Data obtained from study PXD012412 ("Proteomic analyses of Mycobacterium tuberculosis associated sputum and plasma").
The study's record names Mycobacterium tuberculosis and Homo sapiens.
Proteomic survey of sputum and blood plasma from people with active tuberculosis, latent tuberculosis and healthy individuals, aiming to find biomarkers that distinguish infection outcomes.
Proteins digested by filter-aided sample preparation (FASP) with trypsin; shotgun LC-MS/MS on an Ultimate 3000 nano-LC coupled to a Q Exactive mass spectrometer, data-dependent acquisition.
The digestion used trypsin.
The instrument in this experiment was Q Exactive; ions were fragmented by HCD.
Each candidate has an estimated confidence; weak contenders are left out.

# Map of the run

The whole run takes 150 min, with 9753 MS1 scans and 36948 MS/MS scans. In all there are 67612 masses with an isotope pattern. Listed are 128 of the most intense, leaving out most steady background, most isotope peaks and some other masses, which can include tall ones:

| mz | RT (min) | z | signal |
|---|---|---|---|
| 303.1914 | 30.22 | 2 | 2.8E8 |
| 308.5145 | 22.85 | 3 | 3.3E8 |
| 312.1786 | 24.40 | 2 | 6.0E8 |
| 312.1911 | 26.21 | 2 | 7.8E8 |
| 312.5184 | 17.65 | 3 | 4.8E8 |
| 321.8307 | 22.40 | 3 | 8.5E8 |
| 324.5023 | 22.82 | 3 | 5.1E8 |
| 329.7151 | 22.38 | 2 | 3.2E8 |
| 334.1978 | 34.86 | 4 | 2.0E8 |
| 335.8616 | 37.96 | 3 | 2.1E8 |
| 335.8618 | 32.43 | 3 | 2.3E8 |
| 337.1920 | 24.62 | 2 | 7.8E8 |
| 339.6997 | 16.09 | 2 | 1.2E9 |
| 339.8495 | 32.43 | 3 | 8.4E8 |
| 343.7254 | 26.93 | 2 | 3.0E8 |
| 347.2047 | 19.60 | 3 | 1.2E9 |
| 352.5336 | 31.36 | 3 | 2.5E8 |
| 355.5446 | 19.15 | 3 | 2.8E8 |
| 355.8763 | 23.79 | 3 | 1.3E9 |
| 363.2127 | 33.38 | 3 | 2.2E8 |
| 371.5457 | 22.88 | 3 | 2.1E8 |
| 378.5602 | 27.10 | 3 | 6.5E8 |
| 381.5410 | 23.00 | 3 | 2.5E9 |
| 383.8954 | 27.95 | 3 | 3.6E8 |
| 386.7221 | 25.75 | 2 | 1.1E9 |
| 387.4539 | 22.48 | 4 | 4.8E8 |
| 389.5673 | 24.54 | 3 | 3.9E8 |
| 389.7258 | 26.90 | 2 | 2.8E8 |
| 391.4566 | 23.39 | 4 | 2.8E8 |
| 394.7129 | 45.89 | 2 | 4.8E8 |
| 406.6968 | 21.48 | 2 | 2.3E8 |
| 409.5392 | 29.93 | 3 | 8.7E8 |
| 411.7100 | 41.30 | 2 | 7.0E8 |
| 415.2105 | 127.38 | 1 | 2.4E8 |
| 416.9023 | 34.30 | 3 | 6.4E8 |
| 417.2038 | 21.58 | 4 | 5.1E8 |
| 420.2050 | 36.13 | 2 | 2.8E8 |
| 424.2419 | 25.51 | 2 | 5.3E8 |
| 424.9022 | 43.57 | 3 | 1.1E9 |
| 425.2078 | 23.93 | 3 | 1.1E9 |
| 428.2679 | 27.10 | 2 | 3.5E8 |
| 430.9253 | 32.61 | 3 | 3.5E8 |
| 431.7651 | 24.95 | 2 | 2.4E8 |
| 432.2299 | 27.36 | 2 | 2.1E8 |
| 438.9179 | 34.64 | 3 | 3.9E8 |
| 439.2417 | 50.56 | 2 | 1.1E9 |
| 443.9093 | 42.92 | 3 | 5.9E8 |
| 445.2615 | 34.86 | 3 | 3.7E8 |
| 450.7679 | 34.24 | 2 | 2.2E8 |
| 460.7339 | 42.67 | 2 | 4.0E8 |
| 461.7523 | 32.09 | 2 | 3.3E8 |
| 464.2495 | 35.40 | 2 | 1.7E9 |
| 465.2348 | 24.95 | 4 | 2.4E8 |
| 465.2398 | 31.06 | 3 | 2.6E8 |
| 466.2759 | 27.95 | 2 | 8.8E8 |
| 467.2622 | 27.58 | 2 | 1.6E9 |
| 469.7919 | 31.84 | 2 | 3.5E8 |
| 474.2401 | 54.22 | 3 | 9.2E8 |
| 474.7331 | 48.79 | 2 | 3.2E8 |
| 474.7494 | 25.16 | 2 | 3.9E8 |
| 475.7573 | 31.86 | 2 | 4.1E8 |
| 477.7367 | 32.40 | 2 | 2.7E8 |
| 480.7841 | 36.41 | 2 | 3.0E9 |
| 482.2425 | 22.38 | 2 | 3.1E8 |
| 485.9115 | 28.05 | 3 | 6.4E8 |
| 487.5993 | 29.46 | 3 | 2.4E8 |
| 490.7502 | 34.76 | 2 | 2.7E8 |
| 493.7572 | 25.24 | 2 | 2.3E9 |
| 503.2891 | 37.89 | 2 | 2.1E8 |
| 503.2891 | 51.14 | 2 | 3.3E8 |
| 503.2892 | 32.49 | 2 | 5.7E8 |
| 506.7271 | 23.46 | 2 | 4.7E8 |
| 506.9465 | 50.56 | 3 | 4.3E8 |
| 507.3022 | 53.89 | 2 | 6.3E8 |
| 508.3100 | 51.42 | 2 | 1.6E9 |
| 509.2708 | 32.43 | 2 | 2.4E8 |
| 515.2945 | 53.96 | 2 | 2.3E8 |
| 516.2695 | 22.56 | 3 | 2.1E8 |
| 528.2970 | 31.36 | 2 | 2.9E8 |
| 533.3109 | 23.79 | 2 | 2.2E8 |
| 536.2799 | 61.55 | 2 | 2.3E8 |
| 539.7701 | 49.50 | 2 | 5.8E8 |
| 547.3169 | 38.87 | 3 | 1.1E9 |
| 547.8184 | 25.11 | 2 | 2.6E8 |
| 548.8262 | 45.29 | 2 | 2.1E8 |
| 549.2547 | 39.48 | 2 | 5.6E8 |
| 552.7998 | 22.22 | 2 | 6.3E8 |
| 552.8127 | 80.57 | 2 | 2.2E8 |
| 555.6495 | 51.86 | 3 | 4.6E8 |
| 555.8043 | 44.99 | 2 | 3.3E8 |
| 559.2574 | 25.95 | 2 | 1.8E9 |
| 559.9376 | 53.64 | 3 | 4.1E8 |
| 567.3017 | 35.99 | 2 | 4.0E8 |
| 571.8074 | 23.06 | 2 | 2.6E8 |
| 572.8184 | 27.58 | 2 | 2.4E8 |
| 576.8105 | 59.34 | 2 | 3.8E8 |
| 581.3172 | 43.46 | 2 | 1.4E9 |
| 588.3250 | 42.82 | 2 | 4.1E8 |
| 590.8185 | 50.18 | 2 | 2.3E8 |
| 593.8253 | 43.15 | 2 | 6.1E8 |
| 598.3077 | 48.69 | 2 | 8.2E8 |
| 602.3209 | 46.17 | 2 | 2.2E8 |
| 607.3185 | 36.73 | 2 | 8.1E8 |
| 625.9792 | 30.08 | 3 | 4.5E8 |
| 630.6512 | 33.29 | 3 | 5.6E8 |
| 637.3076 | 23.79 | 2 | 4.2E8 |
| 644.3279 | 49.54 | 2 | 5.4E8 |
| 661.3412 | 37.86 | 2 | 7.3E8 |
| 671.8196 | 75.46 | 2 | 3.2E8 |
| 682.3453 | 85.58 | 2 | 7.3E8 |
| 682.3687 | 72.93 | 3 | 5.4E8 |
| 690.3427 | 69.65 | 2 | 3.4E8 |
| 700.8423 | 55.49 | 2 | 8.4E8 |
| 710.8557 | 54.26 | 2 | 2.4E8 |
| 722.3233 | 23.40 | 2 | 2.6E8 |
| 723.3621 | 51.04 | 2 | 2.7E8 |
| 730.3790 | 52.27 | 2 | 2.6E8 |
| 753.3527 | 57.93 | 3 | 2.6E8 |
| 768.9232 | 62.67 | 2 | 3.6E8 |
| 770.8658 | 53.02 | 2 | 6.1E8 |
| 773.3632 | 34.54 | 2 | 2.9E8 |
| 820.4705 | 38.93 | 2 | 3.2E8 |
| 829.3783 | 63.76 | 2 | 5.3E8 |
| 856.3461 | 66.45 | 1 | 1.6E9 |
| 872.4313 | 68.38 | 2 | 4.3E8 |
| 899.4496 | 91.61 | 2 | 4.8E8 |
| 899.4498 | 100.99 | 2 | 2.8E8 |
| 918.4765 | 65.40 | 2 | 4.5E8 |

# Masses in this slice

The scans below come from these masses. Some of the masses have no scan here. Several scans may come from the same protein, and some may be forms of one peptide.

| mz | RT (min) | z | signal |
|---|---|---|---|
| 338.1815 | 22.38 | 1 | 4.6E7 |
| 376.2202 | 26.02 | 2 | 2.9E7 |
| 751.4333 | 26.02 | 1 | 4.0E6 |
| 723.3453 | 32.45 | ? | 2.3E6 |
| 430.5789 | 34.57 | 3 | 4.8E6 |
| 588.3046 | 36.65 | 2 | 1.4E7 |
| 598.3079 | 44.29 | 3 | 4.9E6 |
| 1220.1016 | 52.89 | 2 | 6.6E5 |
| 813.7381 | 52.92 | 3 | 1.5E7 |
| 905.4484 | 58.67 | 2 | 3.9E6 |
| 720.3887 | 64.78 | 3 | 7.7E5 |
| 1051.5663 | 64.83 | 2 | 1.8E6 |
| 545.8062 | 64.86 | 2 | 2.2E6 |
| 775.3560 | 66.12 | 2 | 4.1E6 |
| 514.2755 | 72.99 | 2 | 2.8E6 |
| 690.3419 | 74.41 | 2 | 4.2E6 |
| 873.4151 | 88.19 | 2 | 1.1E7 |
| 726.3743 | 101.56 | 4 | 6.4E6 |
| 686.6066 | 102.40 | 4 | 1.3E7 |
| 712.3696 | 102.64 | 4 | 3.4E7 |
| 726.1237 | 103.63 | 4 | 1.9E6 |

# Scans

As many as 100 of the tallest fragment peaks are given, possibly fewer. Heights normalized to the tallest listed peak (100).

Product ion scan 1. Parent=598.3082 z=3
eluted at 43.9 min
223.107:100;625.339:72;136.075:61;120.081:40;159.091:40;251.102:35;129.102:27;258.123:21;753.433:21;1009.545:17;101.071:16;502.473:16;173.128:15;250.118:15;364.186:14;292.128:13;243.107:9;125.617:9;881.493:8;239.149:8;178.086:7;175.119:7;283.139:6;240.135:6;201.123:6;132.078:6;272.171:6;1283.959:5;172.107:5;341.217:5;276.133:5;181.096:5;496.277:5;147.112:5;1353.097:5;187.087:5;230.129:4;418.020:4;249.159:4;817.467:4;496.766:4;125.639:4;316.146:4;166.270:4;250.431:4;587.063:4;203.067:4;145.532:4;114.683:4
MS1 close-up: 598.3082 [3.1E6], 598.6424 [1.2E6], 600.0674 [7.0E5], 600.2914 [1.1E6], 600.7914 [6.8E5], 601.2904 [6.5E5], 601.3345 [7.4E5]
Proposed sequence: SYLAWYQQKPGQAPR
Estimated confidence: high, 99%
Also possible: -
From: Immunoglobulin kappa variable 3-20 (IGKV3-20, P01619) (or a close relative)
Fragment ions: 101.071 (imm(Q)), 136.075 (imm(Y)), 159.091 (imm(W)), 172.107 (y3++), 175.119 (y1), 223.107 (a2), 230.129 (int. AW-CO), 251.102 (b2), 258.123 (int. AW), 272.171 (y2), 283.139 (int. PGQ), 292.128 (int. YQ), 364.186 (b3), 496.766 (y9-NH3++), 625.339 (y6), 753.433 (y7), 881.493 (y8), 1009.545 (y9)

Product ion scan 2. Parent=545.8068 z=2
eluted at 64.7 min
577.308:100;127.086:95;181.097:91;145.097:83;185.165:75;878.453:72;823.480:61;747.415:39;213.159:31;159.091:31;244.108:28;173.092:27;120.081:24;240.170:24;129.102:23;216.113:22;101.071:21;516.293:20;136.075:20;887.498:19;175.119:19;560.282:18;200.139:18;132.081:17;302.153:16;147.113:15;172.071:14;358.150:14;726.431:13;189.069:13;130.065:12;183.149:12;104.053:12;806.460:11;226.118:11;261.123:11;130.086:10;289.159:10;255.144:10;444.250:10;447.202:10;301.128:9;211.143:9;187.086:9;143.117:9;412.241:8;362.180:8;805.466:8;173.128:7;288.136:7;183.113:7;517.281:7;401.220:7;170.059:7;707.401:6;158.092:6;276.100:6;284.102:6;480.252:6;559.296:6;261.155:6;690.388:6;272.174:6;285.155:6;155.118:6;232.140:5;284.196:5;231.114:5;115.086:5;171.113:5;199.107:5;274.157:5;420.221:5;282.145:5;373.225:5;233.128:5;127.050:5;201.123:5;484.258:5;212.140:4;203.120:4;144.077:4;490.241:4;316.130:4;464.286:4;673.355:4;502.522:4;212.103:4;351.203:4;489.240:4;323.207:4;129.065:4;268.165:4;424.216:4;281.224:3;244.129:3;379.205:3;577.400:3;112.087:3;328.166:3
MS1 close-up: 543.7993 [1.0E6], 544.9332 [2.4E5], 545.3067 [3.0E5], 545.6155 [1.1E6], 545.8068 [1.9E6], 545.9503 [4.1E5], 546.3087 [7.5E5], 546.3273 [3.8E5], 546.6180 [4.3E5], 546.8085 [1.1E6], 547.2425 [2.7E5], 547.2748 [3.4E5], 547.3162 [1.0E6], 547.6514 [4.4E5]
Proposed sequence: LVMGIPTFGR
Estimated confidence: high, 99%
Also possible: -
From: Chitinase-3-like protein 1 (CHI3L1, P36222)
Fragment ions: 104.053 (imm(M)), 112.087 (imm(R-NH3)), 120.081 (imm(F)), 158.092 (y1-NH3), 175.119 (y1), 185.165 (a2), 213.159 (b2), 232.140 (y2), 268.165 (int. GIP), 288.136 (int. VMG), 289.159 (y5++), 302.153 (int. MGI), 362.180 (y3-NH3), 373.225 (a4), 379.205 (y3), 401.220 (b4), 480.252 (y4), 559.296 (y5-H2O), 560.282 (y5-NH3), 577.308 (y5), 690.388 (y6), 747.415 (y7), 878.453 (y8)

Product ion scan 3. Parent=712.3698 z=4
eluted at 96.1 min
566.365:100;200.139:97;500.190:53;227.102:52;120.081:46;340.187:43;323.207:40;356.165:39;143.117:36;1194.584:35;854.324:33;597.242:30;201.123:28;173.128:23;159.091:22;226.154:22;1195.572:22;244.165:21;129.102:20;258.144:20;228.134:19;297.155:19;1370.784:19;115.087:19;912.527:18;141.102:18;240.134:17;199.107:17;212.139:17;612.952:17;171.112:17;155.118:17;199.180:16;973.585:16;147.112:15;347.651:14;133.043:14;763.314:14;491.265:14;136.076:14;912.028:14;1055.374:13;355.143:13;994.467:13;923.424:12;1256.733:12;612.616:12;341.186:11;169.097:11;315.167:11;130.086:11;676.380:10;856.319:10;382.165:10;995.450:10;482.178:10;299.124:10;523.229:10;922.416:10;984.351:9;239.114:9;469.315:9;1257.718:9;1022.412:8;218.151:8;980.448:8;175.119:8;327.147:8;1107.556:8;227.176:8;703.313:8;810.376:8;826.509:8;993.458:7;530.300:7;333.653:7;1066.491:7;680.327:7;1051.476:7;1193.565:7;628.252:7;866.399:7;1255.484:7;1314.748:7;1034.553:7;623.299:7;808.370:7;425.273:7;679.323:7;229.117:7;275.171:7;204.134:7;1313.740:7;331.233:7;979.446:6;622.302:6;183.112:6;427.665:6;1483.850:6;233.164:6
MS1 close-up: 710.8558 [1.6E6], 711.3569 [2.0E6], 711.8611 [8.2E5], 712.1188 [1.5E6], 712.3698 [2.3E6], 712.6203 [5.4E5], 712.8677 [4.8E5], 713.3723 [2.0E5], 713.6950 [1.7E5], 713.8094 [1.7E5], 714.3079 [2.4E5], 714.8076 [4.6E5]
Proposed sequence: unknown
A peptide near this m/z would explain some peaks: THTC[+57.0215]PPC[+57.0215]PAPELLGGPSVFLFPPKPK (4+, m/z 711.87): 147.112 (y1), 239.114 (b2), 244.165 (y2), 469.315 (y4), 500.190 (b4), 566.365 (y5), 597.242 (b5), 854.324 (b7), 973.585 (y8), 1022.412 (b9), 1256.733 (y11), 1370.784 (y13)

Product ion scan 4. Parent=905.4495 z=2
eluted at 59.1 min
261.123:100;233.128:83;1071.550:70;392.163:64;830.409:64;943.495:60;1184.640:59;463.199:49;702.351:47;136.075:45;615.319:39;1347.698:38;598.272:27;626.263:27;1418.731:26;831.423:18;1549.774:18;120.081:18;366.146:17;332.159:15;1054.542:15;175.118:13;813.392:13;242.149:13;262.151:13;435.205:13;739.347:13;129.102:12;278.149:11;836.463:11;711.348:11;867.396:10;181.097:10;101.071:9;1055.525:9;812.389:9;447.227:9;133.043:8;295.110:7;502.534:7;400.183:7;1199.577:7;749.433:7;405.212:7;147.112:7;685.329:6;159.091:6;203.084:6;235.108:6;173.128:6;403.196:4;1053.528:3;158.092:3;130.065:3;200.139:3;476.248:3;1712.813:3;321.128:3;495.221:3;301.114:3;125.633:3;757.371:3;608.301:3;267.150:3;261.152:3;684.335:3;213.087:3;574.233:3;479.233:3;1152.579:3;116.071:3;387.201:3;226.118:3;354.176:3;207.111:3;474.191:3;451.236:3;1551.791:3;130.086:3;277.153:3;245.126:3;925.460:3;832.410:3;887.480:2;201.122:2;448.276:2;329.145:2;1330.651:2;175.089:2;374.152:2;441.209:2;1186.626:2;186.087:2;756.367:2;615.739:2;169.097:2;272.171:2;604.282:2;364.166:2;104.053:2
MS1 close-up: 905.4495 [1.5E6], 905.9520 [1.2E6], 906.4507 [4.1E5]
Proposed sequence: PYMAYLQIQSPAGQSR
Estimated confidence: high, 99%
Also possible: -
From: Cathepsin G (CTSG, P08311)
Fragment ions: 101.071 (imm(Q)), 104.053 (imm(M)), 136.075 (imm(Y)), 158.092 (y1-NH3), 169.097 (int. PA), 175.089 (int. MA-CO), 175.118 (y1), 186.087 (int. GQ), 203.084 (int. MA), 207.111 (int. AY-CO), 226.118 (int. PAG), 233.128 (a2), 235.108 (int. AY), 242.149 (int. LQ), 245.126 (y2-NH3), 261.123 (b2), 262.151 (y2), 277.153 (int. YL), 295.110 (int. YM), 354.176 (int. PAGQ), 364.166 (a3), 366.146 (int. YMA), 374.152 (b3-H2O), 392.163 (b3), 405.212 (int. YLQ), 435.205 (a4), 441.209 (int. PAGQS), 447.227 (y4), 463.199 (b4), 476.248 (int. AYLQ), 479.233 (int. MAYL), 598.272 (a5), 615.319 (y6), 626.263 (b5), 684.335 (y7-H2O), 685.329 (y7-NH3), 702.351 (y7), 711.348 (a6), 739.347 (b6), 830.409 (y8), 867.396 (b7), 943.495 (y9), 1071.550 (y10), 1184.640 (y11), 1347.698 (y12), 1418.731 (y13), 1549.774 (y14)

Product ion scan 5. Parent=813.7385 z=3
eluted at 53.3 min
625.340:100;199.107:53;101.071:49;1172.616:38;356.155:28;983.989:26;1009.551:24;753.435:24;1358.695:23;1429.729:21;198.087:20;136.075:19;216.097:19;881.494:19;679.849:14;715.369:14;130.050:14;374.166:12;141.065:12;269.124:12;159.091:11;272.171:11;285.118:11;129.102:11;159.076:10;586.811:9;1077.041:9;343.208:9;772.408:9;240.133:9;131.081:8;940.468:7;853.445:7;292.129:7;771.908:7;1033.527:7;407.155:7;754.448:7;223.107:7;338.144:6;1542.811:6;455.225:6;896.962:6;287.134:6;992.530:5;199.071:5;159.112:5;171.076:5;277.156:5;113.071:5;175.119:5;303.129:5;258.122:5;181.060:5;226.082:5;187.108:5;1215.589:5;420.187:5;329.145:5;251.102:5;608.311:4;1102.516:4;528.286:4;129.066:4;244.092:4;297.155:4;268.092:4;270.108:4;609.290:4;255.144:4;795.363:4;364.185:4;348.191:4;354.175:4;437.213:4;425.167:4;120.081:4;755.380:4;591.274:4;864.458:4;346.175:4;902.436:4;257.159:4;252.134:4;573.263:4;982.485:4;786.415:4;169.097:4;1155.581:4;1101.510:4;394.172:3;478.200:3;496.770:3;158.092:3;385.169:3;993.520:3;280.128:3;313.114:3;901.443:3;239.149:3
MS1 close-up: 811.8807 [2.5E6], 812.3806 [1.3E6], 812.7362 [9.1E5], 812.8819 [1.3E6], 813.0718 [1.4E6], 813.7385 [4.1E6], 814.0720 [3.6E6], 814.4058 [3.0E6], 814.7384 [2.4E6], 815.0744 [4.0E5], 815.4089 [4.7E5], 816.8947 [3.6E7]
Against scan 1, the neutral mass is about 646.29 Da heavier. Shared peaks include that scan's y1, y2, y6, y7, y8 and y9.
Proposed sequence: ASQSVSSSYLAWYQQKPGQAPR
Estimated confidence: high, 99%
Also possible: -
From: Immunoglobulin kappa variable 3-20 (IGKV3-20, P01619)
Fragment ions: 101.071 (imm(Q)), 131.081 (a2), 136.075 (imm(Y)), 141.065 (b2-H2O), 158.092 (y1-NH3), 159.076 (b2), 159.091 (imm(W)), 159.112 (int. SV-CO), 169.097 (int. AP), 175.119 (y1), 187.108 (int. SV), 198.087 (int. SQ-H2O), 216.097 (int. SQ), 223.107 (int. SY-CO), 251.102 (int. SY), 255.144 (y2-NH3), 257.159 (int. QK), 258.122 (int. AW), 269.124 (b3-H2O), 270.108 (b3-NH3), 272.171 (y2), 277.156 (int. YL), 285.118 (int. SQS-H2O), 287.134 (b3), 292.129 (int. YQ), 297.155 (int. QAP), 303.129 (int. SQS), 343.208 (y3), 346.175 (int. SYL-H2O), 348.191 (int. YLA), 354.175 (int. PGQA), 356.155 (b4-H2O), 364.185 (int. SYL), 374.166 (b4), 420.187 (int. YQQ), 425.167 (int. SSSY), 455.225 (b5-H2O), 496.770 (y9-NH3++), 528.286 (y5), 586.811 (y10++), 608.311 (y6-NH3), 625.340 (y6), 679.849 (y11++), 715.369 (y12++), 753.435 (y7), 771.908 (y13++), 772.408 (y13++ isotope), 853.445 (y14++), 864.458 (y8-NH3), 881.494 (y8), 896.962 (y15++), 940.468 (y16++), 983.989 (y17++), 992.530 (y9-NH3), 1009.551 (y9), 1033.527 (y18++), 1077.041 (y19++), 1155.581 (y10-NH3), 1172.616 (y10), 1358.695 (y11), 1429.729 (y12), 1542.811 (y13)

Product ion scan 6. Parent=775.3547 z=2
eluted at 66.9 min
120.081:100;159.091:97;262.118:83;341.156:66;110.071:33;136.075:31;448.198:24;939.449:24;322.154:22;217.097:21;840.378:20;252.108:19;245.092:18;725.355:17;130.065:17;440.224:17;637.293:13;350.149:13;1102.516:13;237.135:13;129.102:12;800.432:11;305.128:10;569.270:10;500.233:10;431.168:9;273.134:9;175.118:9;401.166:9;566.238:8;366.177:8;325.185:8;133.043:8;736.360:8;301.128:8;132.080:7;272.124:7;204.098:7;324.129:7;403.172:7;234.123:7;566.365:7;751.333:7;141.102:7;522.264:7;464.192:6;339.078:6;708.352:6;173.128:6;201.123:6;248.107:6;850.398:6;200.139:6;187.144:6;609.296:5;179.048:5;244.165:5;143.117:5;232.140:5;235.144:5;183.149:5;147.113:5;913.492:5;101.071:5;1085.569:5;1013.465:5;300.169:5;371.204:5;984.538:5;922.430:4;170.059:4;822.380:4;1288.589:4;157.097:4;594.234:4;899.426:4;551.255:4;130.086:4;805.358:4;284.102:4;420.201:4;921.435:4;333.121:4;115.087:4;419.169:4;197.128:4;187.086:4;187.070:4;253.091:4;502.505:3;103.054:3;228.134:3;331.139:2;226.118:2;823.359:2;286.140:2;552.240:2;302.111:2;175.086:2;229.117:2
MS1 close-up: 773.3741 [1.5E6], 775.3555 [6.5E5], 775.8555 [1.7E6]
Proposed sequence: FNWYVDGVEVHNA
Estimated confidence: high, 99%
Also possible: -
From: Immunoglobulin gamma-1 heavy chain (P0DOX5) (or a close relative)
Fragment ions: 110.071 (imm(H)), 120.081 (imm(F)), 129.102 (int. GV-CO), 136.075 (imm(Y)), 157.097 (int. GV), 159.091 (imm(W)), 187.070 (y2-NH3), 201.123 (int. VE-CO), 204.098 (y2), 229.117 (int. VE), 234.123 (a2), 237.135 (int. VH), 245.092 (b2-NH3), 252.108 (int. HN), 262.118 (b2), 272.124 (int. VDG), 273.134 (int. NW-CO), 286.140 (int. GVE), 301.128 (int. NW), 322.154 (int. WY-CO), 324.129 (y3-NH3), 341.156 (y3), 350.149 (int. WY), 366.177 (int. EVH), 401.166 (int. DGVE), 420.201 (a3), 431.168 (b3-NH3), 440.224 (y4), 448.198 (b3), 464.192 (int. NWY), 551.255 (y5-H2O), 552.240 (y5-NH3), 569.270 (y5), 594.234 (b4-NH3), 725.355 (y7), 822.380 (y8-H2O), 823.359 (y8-NH3), 840.378 (y8), 921.435 (y9-H2O), 922.430 (y9-NH3), 939.449 (y9), 1102.516 (y10), 1288.589 (y11)

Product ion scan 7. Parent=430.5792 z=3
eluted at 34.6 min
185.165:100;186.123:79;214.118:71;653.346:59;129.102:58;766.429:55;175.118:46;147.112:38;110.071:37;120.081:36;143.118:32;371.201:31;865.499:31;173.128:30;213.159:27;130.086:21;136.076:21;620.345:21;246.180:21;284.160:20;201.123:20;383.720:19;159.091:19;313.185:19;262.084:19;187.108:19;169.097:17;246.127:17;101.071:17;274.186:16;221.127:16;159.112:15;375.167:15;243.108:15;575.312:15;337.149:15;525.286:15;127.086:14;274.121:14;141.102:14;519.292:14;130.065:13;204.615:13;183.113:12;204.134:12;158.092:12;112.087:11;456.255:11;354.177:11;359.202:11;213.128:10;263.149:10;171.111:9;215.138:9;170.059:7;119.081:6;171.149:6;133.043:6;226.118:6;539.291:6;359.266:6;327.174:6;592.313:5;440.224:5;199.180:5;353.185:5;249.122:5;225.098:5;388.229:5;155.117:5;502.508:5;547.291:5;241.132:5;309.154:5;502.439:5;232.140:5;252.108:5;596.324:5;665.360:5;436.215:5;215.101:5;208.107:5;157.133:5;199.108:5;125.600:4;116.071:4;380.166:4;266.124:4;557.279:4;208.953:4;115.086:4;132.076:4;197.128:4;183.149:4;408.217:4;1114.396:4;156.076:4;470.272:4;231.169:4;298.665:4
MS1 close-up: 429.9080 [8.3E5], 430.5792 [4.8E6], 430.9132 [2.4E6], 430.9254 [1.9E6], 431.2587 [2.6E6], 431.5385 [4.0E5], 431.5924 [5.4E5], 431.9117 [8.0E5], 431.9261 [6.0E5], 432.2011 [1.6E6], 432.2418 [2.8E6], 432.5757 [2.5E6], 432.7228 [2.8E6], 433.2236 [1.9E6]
Proposed sequence: KNQVSLTC[+57.0215]LVK
Estimated confidence: fairly high, 90%
Also possible: -
From: Immunoglobulin gamma-1 heavy chain (P0DOX5) (or a close relative)
Fragment ions: 101.071 (imm(Q)), 129.102 (y1-H2O), 130.086 (y1-NH3), 133.043 (imm(C(cam))), 147.112 (y1), 226.118 (b2-NH3), 246.180 (y2), 354.177 (b3-NH3), 359.266 (y3), 371.201 (b3), 470.272 (b4), 519.292 (y4), 539.291 (b5-H2O), 620.345 (y5)

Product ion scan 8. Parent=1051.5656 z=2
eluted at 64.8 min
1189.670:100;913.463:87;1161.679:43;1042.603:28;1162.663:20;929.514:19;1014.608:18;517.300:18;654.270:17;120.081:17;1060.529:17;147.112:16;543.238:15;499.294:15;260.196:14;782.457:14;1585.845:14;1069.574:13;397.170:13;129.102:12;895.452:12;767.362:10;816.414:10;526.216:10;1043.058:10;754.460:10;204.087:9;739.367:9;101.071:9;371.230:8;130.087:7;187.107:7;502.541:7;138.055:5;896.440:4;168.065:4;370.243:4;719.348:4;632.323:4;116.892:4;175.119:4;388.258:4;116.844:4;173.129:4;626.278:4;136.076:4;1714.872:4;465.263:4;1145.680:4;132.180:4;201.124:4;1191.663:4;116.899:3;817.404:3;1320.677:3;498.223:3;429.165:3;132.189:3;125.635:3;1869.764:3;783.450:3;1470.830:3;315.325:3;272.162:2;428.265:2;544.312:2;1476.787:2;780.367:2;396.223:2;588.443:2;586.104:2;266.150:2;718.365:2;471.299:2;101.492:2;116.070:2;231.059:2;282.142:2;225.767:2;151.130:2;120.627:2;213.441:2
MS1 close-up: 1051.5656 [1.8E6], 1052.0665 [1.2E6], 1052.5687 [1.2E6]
Proposed sequence: RTVAAPSVFIFPPSDEQLK
Estimated confidence: high, 99%
Also possible: -
From: Immunoglobulin kappa constant (IGKC, P01834)
Fragment ions: 101.071 (imm(Q)), 120.081 (imm(F)), 129.102 (y1-H2O), 130.087 (y1-NH3), 147.112 (y1), 173.129 (int. TV-CO), 187.107 (int. SV), 201.124 (int. TV), 260.196 (y2), 272.162 (int. TVA), 282.142 (int. PPS), 370.243 (y3-H2O), 371.230 (y3-NH3), 388.258 (y3), 397.170 (int. PPSD), 428.265 (b4), 465.263 (b9++), 499.294 (b5), 517.300 (y4), 526.216 (int. PPSDE), 544.312 (int. PSVFI), 632.323 (y5), 654.270 (int. PPSDEQ), 719.348 (y6), 754.460 (a8), 782.457 (b8), 816.414 (y7), 895.452 (y8-H2O), 896.440 (y8-NH3), 913.463 (y8), 929.514 (b9), 1014.608 (a10), 1042.603 (b10), 1043.058 (prec-NH3++), 1060.529 (y9), 1161.679 (a11), 1189.670 (b11), 1320.677 (y11), 1470.830 (b14), 1585.845 (b15), 1714.872 (b16)

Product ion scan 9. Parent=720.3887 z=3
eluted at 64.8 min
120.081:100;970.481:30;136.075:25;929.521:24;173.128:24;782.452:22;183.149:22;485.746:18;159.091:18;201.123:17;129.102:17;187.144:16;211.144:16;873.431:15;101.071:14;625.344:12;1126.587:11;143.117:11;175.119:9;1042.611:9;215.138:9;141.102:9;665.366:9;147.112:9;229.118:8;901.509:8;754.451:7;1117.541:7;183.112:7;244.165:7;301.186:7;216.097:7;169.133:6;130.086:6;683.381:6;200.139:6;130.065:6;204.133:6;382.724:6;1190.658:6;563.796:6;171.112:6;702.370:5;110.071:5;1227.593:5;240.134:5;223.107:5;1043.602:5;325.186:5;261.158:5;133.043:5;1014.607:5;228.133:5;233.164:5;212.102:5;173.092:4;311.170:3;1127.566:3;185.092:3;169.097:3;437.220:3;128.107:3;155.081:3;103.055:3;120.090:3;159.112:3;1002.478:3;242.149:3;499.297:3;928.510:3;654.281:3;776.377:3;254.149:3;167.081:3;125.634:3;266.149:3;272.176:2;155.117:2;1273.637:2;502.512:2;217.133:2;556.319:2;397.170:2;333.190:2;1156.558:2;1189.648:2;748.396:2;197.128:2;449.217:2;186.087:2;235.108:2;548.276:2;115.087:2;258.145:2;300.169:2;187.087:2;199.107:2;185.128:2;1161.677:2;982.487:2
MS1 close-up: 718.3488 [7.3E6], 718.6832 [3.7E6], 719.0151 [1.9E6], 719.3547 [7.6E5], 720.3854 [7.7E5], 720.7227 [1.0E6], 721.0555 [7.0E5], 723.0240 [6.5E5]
Relative to scan 8, the neutral mass is about 57.03 Da heavier. Recurring here: scan 8's b5, b8, b9, b10 and y1. Shifted by that mass: that scan's y6 to 776.377, y7 to 873.431, y8 to 970.481, y9 to 1117.541.
Proposed sequence: RTVAAPSVFIFPPSDE[+57.0215]QLK
Estimated confidence: low, 55%
Also possible: RTVAAPSVFIFPPSD[+57.0215]EQLK (very low, 15%)
Too few site-determining ions to place the modification firmly.
From: Immunoglobulin kappa constant (IGKC, P01834), if the peptide is right
Fragment ions under the best match: 101.071 (imm(Q)), 120.081 (imm(F)), 129.102 (y1-H2O), 130.086 (y1-NH3), 147.112 (y1), 240.134 (int. AAP), 242.149 (int. VAA), 333.190 (b7-H2O++), 382.724 (b8-H2O++), 397.170 (int. PPSD), 437.220 (y7++), 485.746 (y8++), 499.297 (b5), 665.366 (b7-H2O), 683.381 (b7), 754.451 (a8), 776.377 (y6), 782.452 (b8), 873.431 (y7), 929.521 (b9), 970.481 (y8), 1014.607 (a10), 1042.611 (b10), 1117.541 (y9)

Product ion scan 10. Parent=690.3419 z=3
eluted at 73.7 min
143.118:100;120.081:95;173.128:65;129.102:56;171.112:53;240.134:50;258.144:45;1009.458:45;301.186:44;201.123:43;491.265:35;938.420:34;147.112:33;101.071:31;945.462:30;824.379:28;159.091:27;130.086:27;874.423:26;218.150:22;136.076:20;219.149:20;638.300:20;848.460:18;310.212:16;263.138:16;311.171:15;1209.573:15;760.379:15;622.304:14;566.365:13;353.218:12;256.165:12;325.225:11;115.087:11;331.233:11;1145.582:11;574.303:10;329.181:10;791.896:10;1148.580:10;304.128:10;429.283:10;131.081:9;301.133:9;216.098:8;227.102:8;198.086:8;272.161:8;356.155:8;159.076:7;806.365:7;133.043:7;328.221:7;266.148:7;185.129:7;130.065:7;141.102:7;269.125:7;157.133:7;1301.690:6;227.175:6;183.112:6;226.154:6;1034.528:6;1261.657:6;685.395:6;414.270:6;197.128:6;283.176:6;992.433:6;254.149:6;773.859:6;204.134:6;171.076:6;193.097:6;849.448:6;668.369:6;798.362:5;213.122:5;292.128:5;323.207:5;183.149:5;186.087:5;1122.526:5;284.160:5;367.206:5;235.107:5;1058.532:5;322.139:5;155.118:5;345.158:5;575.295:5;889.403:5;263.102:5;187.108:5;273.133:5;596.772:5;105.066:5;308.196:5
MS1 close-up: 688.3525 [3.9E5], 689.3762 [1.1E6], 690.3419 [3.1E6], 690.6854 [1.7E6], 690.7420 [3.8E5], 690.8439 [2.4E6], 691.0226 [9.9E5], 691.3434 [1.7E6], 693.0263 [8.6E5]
Proposed sequence: SQDISNYLNWYQQKPGK
Estimated confidence: fairly high, 95%
Also possible: -
From: Immunoglobulin kappa variable 1-33 (IGKV1-33, P01594)
Fragment ions: 101.071 (imm(Q)), 129.102 (y1-H2O), 130.086 (y1-NH3), 136.076 (imm(Y)), 147.112 (y1), 159.091 (imm(W)), 187.108 (y2-NH3), 198.086 (b2-H2O), 204.134 (y2), 216.098 (b2), 283.176 (y3-H2O), 284.160 (y3-NH3), 301.186 (y3), 429.283 (y4), 668.369 (y6-NH3), 685.395 (y6), 848.460 (y7), 1148.580 (y9), 1261.657 (y10)

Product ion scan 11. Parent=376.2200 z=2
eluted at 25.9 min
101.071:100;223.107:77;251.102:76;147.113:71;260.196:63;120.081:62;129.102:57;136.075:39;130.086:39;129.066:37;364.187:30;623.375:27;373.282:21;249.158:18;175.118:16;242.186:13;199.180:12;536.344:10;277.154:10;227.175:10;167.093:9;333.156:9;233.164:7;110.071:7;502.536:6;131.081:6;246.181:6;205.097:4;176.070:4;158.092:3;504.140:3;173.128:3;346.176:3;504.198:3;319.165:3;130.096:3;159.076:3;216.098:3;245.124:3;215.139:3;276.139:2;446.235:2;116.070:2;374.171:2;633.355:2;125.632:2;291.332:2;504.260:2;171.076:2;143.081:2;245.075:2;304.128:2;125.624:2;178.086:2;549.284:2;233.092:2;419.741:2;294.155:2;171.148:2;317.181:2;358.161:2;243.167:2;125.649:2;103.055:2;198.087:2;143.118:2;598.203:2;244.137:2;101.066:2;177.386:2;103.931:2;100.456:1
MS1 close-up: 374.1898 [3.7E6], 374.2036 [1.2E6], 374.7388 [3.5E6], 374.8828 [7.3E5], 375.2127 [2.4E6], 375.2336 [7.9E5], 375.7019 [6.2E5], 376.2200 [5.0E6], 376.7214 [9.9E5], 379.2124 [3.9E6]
Proposed sequence: GASYILK
Estimated confidence: high, 99%
Also possible: -
From: Leukocyte elastase inhibitor (SERPINB1, P30740)
Fragment ions: 101.071 (a2), 129.066 (b2), 129.102 (y1-H2O), 130.086 (y1-NH3), 131.081 (int. AS-CO), 136.075 (imm(Y)), 147.113 (y1), 159.076 (int. AS), 198.087 (b3-H2O), 199.180 (int. IL-CO), 216.098 (b3), 223.107 (int. SY-CO), 227.175 (int. IL), 233.092 (int. SY-H2O), 242.186 (y2-H2O), 243.167 (y2-NH3), 249.158 (int. YI-CO), 251.102 (int. SY), 260.196 (y2), 277.154 (int. YI), 346.176 (int. SYI-H2O), 364.187 (int. SYI), 373.282 (y3), 536.344 (y4), 623.375 (y5)

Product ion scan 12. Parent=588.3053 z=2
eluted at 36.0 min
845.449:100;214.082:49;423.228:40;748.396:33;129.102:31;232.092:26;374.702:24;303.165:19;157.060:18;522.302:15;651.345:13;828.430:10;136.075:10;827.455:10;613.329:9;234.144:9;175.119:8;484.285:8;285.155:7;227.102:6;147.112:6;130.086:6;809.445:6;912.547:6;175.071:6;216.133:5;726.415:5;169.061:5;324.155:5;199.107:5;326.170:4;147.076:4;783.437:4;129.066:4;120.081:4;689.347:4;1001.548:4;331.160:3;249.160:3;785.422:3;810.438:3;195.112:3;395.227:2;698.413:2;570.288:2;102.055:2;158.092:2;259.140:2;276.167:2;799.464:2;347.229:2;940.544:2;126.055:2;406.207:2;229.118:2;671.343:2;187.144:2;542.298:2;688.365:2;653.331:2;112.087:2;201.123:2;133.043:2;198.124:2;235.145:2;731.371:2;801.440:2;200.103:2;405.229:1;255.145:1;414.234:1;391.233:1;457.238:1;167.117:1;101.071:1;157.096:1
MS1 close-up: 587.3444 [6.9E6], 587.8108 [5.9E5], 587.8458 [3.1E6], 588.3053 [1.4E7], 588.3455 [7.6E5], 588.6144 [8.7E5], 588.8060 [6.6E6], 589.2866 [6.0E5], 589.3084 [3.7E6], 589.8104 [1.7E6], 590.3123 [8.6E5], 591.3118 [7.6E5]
Proposed sequence: SSGVPPEVFTR
Estimated confidence: high, 99%
Also possible: -
From: Cathepsin G (CTSG, P08311)
Fragment ions: 102.055 (imm(E)), 112.087 (imm(R-NH3)), 120.081 (imm(F)), 129.102 (int. GV-CO), 147.076 (a2), 157.060 (b2-H2O), 157.096 (int. GV), 158.092 (y1-NH3), 167.117 (int. PP-CO), 175.071 (b2), 175.119 (y1), 195.112 (int. PP), 199.107 (int. PE-CO), 201.123 (int. EV-CO), 214.082 (b3-H2O), 227.102 (int. PE), 229.118 (int. EV), 232.092 (b3), 259.140 (y2-NH3), 276.167 (y2), 303.165 (a4), 324.155 (int. PPE), 326.170 (int. PEV), 331.160 (b4), 374.702 (y6++), 406.207 (y3-NH3), 522.302 (y4), 570.288 (int. PPEVF), 651.345 (y5), 731.371 (y6-NH3), 748.396 (y6), 828.430 (y7-NH3), 845.449 (y7), 1001.548 (y9)
Likely also present: RVLDELTLSK (2+, m/z 587.34): 147.112 (y1), 234.144 (y2), 347.229 (y3), 484.285 (b4), 613.329 (b5), 726.415 (b6), 827.455 (b7), 940.544 (b8)

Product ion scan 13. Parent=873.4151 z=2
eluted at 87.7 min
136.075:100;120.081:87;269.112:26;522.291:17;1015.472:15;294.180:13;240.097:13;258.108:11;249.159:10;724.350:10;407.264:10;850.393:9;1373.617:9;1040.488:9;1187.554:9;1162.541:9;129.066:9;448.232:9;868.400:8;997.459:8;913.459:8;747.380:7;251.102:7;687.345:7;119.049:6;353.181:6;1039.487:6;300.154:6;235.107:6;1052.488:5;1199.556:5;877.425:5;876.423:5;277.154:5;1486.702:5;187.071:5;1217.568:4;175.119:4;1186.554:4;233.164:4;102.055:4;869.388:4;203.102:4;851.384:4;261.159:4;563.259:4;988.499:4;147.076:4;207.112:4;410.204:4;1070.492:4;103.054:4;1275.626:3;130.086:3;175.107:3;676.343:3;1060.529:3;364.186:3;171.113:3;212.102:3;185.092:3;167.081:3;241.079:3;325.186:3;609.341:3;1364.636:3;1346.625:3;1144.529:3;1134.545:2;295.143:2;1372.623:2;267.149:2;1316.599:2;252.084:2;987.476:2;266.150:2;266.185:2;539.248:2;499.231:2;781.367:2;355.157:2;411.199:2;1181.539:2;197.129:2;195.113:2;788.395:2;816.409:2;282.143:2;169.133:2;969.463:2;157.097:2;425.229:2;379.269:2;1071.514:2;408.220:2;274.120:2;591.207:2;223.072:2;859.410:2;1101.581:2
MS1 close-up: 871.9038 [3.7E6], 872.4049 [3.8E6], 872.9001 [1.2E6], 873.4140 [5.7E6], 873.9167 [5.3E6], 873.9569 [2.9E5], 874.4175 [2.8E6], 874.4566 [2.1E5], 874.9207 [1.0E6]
Proposed sequence: TTPPVLDSDGSFFLYS
Estimated confidence: fairly high, 85%
Also possible: -
From: Immunoglobulin gamma-1 heavy chain (P0DOX5) (or a close relative)
Fragment ions: 120.081 (imm(F)), 136.075 (imm(Y)), 169.133 (int. PV-CO), 175.107 (a2), 185.092 (b2-H2O), 195.113 (int. PP), 197.129 (int. PV), 203.102 (b2), 207.112 (int. SF-CO), 233.164 (int. FL-CO), 235.107 (int. SF), 249.159 (int. LY-CO), 251.102 (y2-H2O), 261.159 (int. FL), 267.149 (int. FF-CO), 269.112 (y2), 277.154 (int. LY), 282.143 (b3-H2O), 294.180 (int. PPV), 295.143 (int. FF), 300.154 (b3), 364.186 (y3-H2O), 407.264 (int. PPVL), 522.291 (int. PPVLD), 1052.488 (b11-H2O), 1070.492 (b11), 1199.556 (b12-H2O), 1217.568 (b12), 1346.625 (b13-H2O), 1364.636 (b13)

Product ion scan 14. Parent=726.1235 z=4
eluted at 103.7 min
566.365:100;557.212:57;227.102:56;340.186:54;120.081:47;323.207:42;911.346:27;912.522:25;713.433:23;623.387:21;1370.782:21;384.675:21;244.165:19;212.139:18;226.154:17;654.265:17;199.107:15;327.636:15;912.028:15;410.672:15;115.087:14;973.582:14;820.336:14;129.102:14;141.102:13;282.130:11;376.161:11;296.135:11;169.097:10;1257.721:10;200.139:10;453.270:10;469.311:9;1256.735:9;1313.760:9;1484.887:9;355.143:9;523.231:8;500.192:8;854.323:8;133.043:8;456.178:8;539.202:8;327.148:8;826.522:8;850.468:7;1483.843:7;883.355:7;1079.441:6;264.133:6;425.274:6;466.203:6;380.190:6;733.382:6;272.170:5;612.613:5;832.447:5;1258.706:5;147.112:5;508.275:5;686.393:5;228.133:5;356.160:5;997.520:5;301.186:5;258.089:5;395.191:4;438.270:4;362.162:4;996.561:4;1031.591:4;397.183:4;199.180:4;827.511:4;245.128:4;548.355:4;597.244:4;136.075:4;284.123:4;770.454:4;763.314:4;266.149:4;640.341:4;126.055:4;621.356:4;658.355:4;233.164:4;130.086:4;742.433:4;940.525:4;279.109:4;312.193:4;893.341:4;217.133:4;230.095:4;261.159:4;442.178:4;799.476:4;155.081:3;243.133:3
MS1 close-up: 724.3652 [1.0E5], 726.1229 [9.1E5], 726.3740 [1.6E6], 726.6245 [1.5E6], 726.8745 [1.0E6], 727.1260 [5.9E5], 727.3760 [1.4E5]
Proposed sequence: TH[+57.0215]TC[+57.0215]PPC[+57.0215]PAPELLGGPSVFLFPPKPK
Estimated confidence: very low, 35%
Also possible: [+57.0215]-THTC[+57.0215]PPC[+57.0215]PAPELLGGPSVFLFPPKPK (very low, 35%)
Too few site-determining ions to place the modification firmly.
From: Immunoglobulin gamma-1 heavy chain (P0DOX5) (or a close relative), if the peptide is right
Fragment ions under the best match: 120.081 (imm(F)), 129.102 (y1-H2O), 130.086 (y1-NH3), 133.043 (imm(C(cam))), 141.102 (int. PA-CO), 147.112 (y1), 155.081 (int. GP), 169.097 (int. PA), 199.107 (int. PE-CO), 217.133 (int. FP-CO), 226.154 (y2-H2O), 227.102 (int. PE), 228.133 (int. LGG), 230.095 (int. C[+57.0215]P-CO), 233.164 (int. FL-CO), 243.133 (int. EL), 244.165 (y2), 245.128 (int. FP), 258.089 (int. C[+57.0215]P), 261.159 (int. FL), 266.149 (int. PAP), 279.109 (b4++), 296.135 (b2), 323.207 (int. PPK), 327.636 (b5++), 340.186 (int. PEL), 355.143 (int. C[+57.0215]PP), 376.161 (b6++), 395.191 (int. PAPE), 397.183 (b3), 453.270 (int. PELL), 456.178 (b7++), 469.311 (y4), 508.275 (int. PAPEL), 523.231 (int. PPC[+57.0215]PA), 539.202 (b4-H2O), 557.212 (b4), 566.365 (y5), 621.356 (int. PAPELL), 654.265 (b5), 713.433 (y6), 742.433 (y14++), 826.522 (y7), 883.355 (a7), 893.341 (b7-H2O), 911.346 (b7), 912.028 (y17++), 912.522 (y17++ isotope), 973.582 (y8), 1079.441 (b9), 1256.735 (y11), 1313.760 (y12), 1370.782 (y13)

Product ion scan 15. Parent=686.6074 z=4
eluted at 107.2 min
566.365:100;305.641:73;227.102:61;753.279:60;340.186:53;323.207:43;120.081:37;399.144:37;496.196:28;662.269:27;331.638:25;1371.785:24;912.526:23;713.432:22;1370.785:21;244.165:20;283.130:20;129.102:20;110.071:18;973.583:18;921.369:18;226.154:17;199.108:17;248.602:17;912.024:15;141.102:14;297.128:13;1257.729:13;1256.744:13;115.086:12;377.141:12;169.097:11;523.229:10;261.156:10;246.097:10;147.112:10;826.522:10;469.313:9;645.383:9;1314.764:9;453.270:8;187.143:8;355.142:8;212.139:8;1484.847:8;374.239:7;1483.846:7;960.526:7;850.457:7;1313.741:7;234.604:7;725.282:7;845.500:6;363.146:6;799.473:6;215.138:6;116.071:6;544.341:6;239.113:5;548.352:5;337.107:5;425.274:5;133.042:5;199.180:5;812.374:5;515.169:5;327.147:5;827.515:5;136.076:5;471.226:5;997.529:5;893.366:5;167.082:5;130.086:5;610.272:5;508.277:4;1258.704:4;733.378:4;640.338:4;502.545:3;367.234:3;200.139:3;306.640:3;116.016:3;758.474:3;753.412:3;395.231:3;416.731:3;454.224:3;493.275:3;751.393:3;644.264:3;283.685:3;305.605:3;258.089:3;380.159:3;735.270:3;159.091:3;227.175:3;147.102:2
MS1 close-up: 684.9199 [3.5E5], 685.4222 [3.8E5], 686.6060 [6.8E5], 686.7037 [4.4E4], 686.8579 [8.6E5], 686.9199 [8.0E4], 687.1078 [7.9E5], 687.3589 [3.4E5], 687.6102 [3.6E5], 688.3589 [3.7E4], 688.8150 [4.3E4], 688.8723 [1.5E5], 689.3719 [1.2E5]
Proposed sequence: HTC[+57.0215]PPC[+57.0215]PAPELLGGPSVFLFPPKPK
Estimated confidence: high, 99%
Also possible: -
From: Immunoglobulin gamma-1 heavy chain (P0DOX5) (or a close relative)
Fragment ions: 110.071 (imm(H)), 120.081 (imm(F)), 129.102 (y1-H2O), 130.086 (y1-NH3), 133.042 (imm(C(cam))), 141.102 (int. PA-CO), 147.112 (y1), 169.097 (int. PA), 199.108 (int. PE-CO), 199.180 (int. LL-CO), 226.154 (y2-H2O), 227.102 (int. PE), 227.175 (int. LL), 239.113 (b2), 244.165 (y2), 248.602 (b4++), 258.089 (int. C[+57.0215]P), 283.685 (y5++), 297.128 (b5++), 323.207 (int. PPK), 340.186 (int. PEL), 355.142 (int. C[+57.0215]PP), 377.141 (b6++), 399.144 (b3), 453.270 (int. PELL), 469.313 (y4), 496.196 (b4), 508.277 (int. PAPEL), 515.169 (int. C[+57.0215]PPC[+57.0215]), 523.229 (int. PPC[+57.0215]PA), 566.365 (y5), 713.432 (y6), 725.282 (a6), 735.270 (b6-H2O), 753.279 (b6), 826.522 (y7), 912.024 (y17++), 912.526 (y17++ isotope), 921.369 (b8), 973.583 (y8), 1256.744 (y11), 1370.785 (y13), 1371.785 (y13 isotope)

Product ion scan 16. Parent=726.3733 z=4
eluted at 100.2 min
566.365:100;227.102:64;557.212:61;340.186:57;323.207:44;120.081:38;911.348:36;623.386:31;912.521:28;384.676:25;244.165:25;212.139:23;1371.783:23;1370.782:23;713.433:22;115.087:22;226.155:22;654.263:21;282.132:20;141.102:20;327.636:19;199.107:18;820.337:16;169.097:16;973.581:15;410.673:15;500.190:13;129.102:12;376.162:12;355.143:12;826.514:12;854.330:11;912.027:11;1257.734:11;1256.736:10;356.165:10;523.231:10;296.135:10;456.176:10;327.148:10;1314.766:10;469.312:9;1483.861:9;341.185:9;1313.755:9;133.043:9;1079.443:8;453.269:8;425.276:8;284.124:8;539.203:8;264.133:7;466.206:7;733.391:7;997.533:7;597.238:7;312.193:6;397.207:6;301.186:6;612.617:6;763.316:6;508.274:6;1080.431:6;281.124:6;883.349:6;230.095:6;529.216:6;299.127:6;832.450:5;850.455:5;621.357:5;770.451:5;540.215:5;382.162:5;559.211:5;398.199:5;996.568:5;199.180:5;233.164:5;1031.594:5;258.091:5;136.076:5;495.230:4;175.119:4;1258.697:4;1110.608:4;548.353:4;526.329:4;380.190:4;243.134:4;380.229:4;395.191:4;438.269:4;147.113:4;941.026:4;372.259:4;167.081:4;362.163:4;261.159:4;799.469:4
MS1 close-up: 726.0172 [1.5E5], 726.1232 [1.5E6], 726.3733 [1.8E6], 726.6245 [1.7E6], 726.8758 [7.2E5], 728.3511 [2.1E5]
Proposed sequence: not identified

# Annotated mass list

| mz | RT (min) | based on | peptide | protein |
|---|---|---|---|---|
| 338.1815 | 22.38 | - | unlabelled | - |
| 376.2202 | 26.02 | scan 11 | GASYILK | SERPINB1 |
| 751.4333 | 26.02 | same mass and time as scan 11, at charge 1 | GASYILK | SERPINB1 |
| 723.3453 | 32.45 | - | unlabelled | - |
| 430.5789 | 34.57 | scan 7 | KNQVSLTC[+57.0215]LVK | Immunoglobulin gamma-1 heavy chain (P0DOX5) (or a close relative) |
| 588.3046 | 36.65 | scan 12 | SSGVPPEVFTR | CTSG |
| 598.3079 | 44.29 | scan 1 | SYLAWYQQKPGQAPR | IGKV3-20 (or a close relative) |
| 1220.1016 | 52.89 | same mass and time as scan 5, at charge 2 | ASQSVSSSYLAWYQQKPGQAPR | IGKV3-20 |
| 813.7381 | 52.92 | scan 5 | ASQSVSSSYLAWYQQKPGQAPR | IGKV3-20 |
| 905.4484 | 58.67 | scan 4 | PYMAYLQIQSPAGQSR | CTSG |
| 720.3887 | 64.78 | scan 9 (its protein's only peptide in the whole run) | RTVAAPSVFIFPPSDE[+57.0215]QLK (uncertain) | IGKC, if the peptide is right (rests on one peptide) |
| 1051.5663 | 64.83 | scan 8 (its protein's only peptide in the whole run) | RTVAAPSVFIFPPSDEQLK | IGKC (rests on one peptide) |
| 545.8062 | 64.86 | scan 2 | LVMGIPTFGR | CHI3L1 |
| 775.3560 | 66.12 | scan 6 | FNWYVDGVEVHNA | Immunoglobulin gamma-1 heavy chain (P0DOX5) (or a close relative) |
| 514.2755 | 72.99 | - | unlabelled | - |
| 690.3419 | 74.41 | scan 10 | SQDISNYLNWYQQKPGK | IGKV1-33 |
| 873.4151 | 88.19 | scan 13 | TTPPVLDSDGSFFLYS | Immunoglobulin gamma-1 heavy chain (P0DOX5) (or a close relative) |
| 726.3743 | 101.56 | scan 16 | unlabelled | - |
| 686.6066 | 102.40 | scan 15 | HTC[+57.0215]PPC[+57.0215]PAPELLGGPSVFLFPPKPK | Immunoglobulin gamma-1 heavy chain (P0DOX5) (or a close relative) |
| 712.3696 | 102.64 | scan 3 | unlabelled | - |
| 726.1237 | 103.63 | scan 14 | TH[+57.0215]TC[+57.0215]PPC[+57.0215]PAPELLGGPSVFLFPPKPK (only a guess) | Immunoglobulin gamma-1 heavy chain (P0DOX5) (or a close relative), if the peptide is right |

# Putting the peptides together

- Scans 1 and 5: 2 peptides of Immunoglobulin kappa variable 3-20 (IGKV3-20, P01619). These scans cover residues 45-66 of its 116 residues. 1 of the peptides could also come from a close relative.
- Scans 4 and 12: 2 peptides of Cathepsin G (CTSG, P08311). These scans cover residues 33-48 and 220-230 of its 255 residues.
- Scans 6, 7, 13 and 15: 4 peptides of Immunoglobulin gamma-1 heavy chain (P0DOX5). These scans cover residues 226-250, 277-289, 362-372 and 395-410 of its 449 residues. Each could also come from a close relative. Scan 14 may belong here too.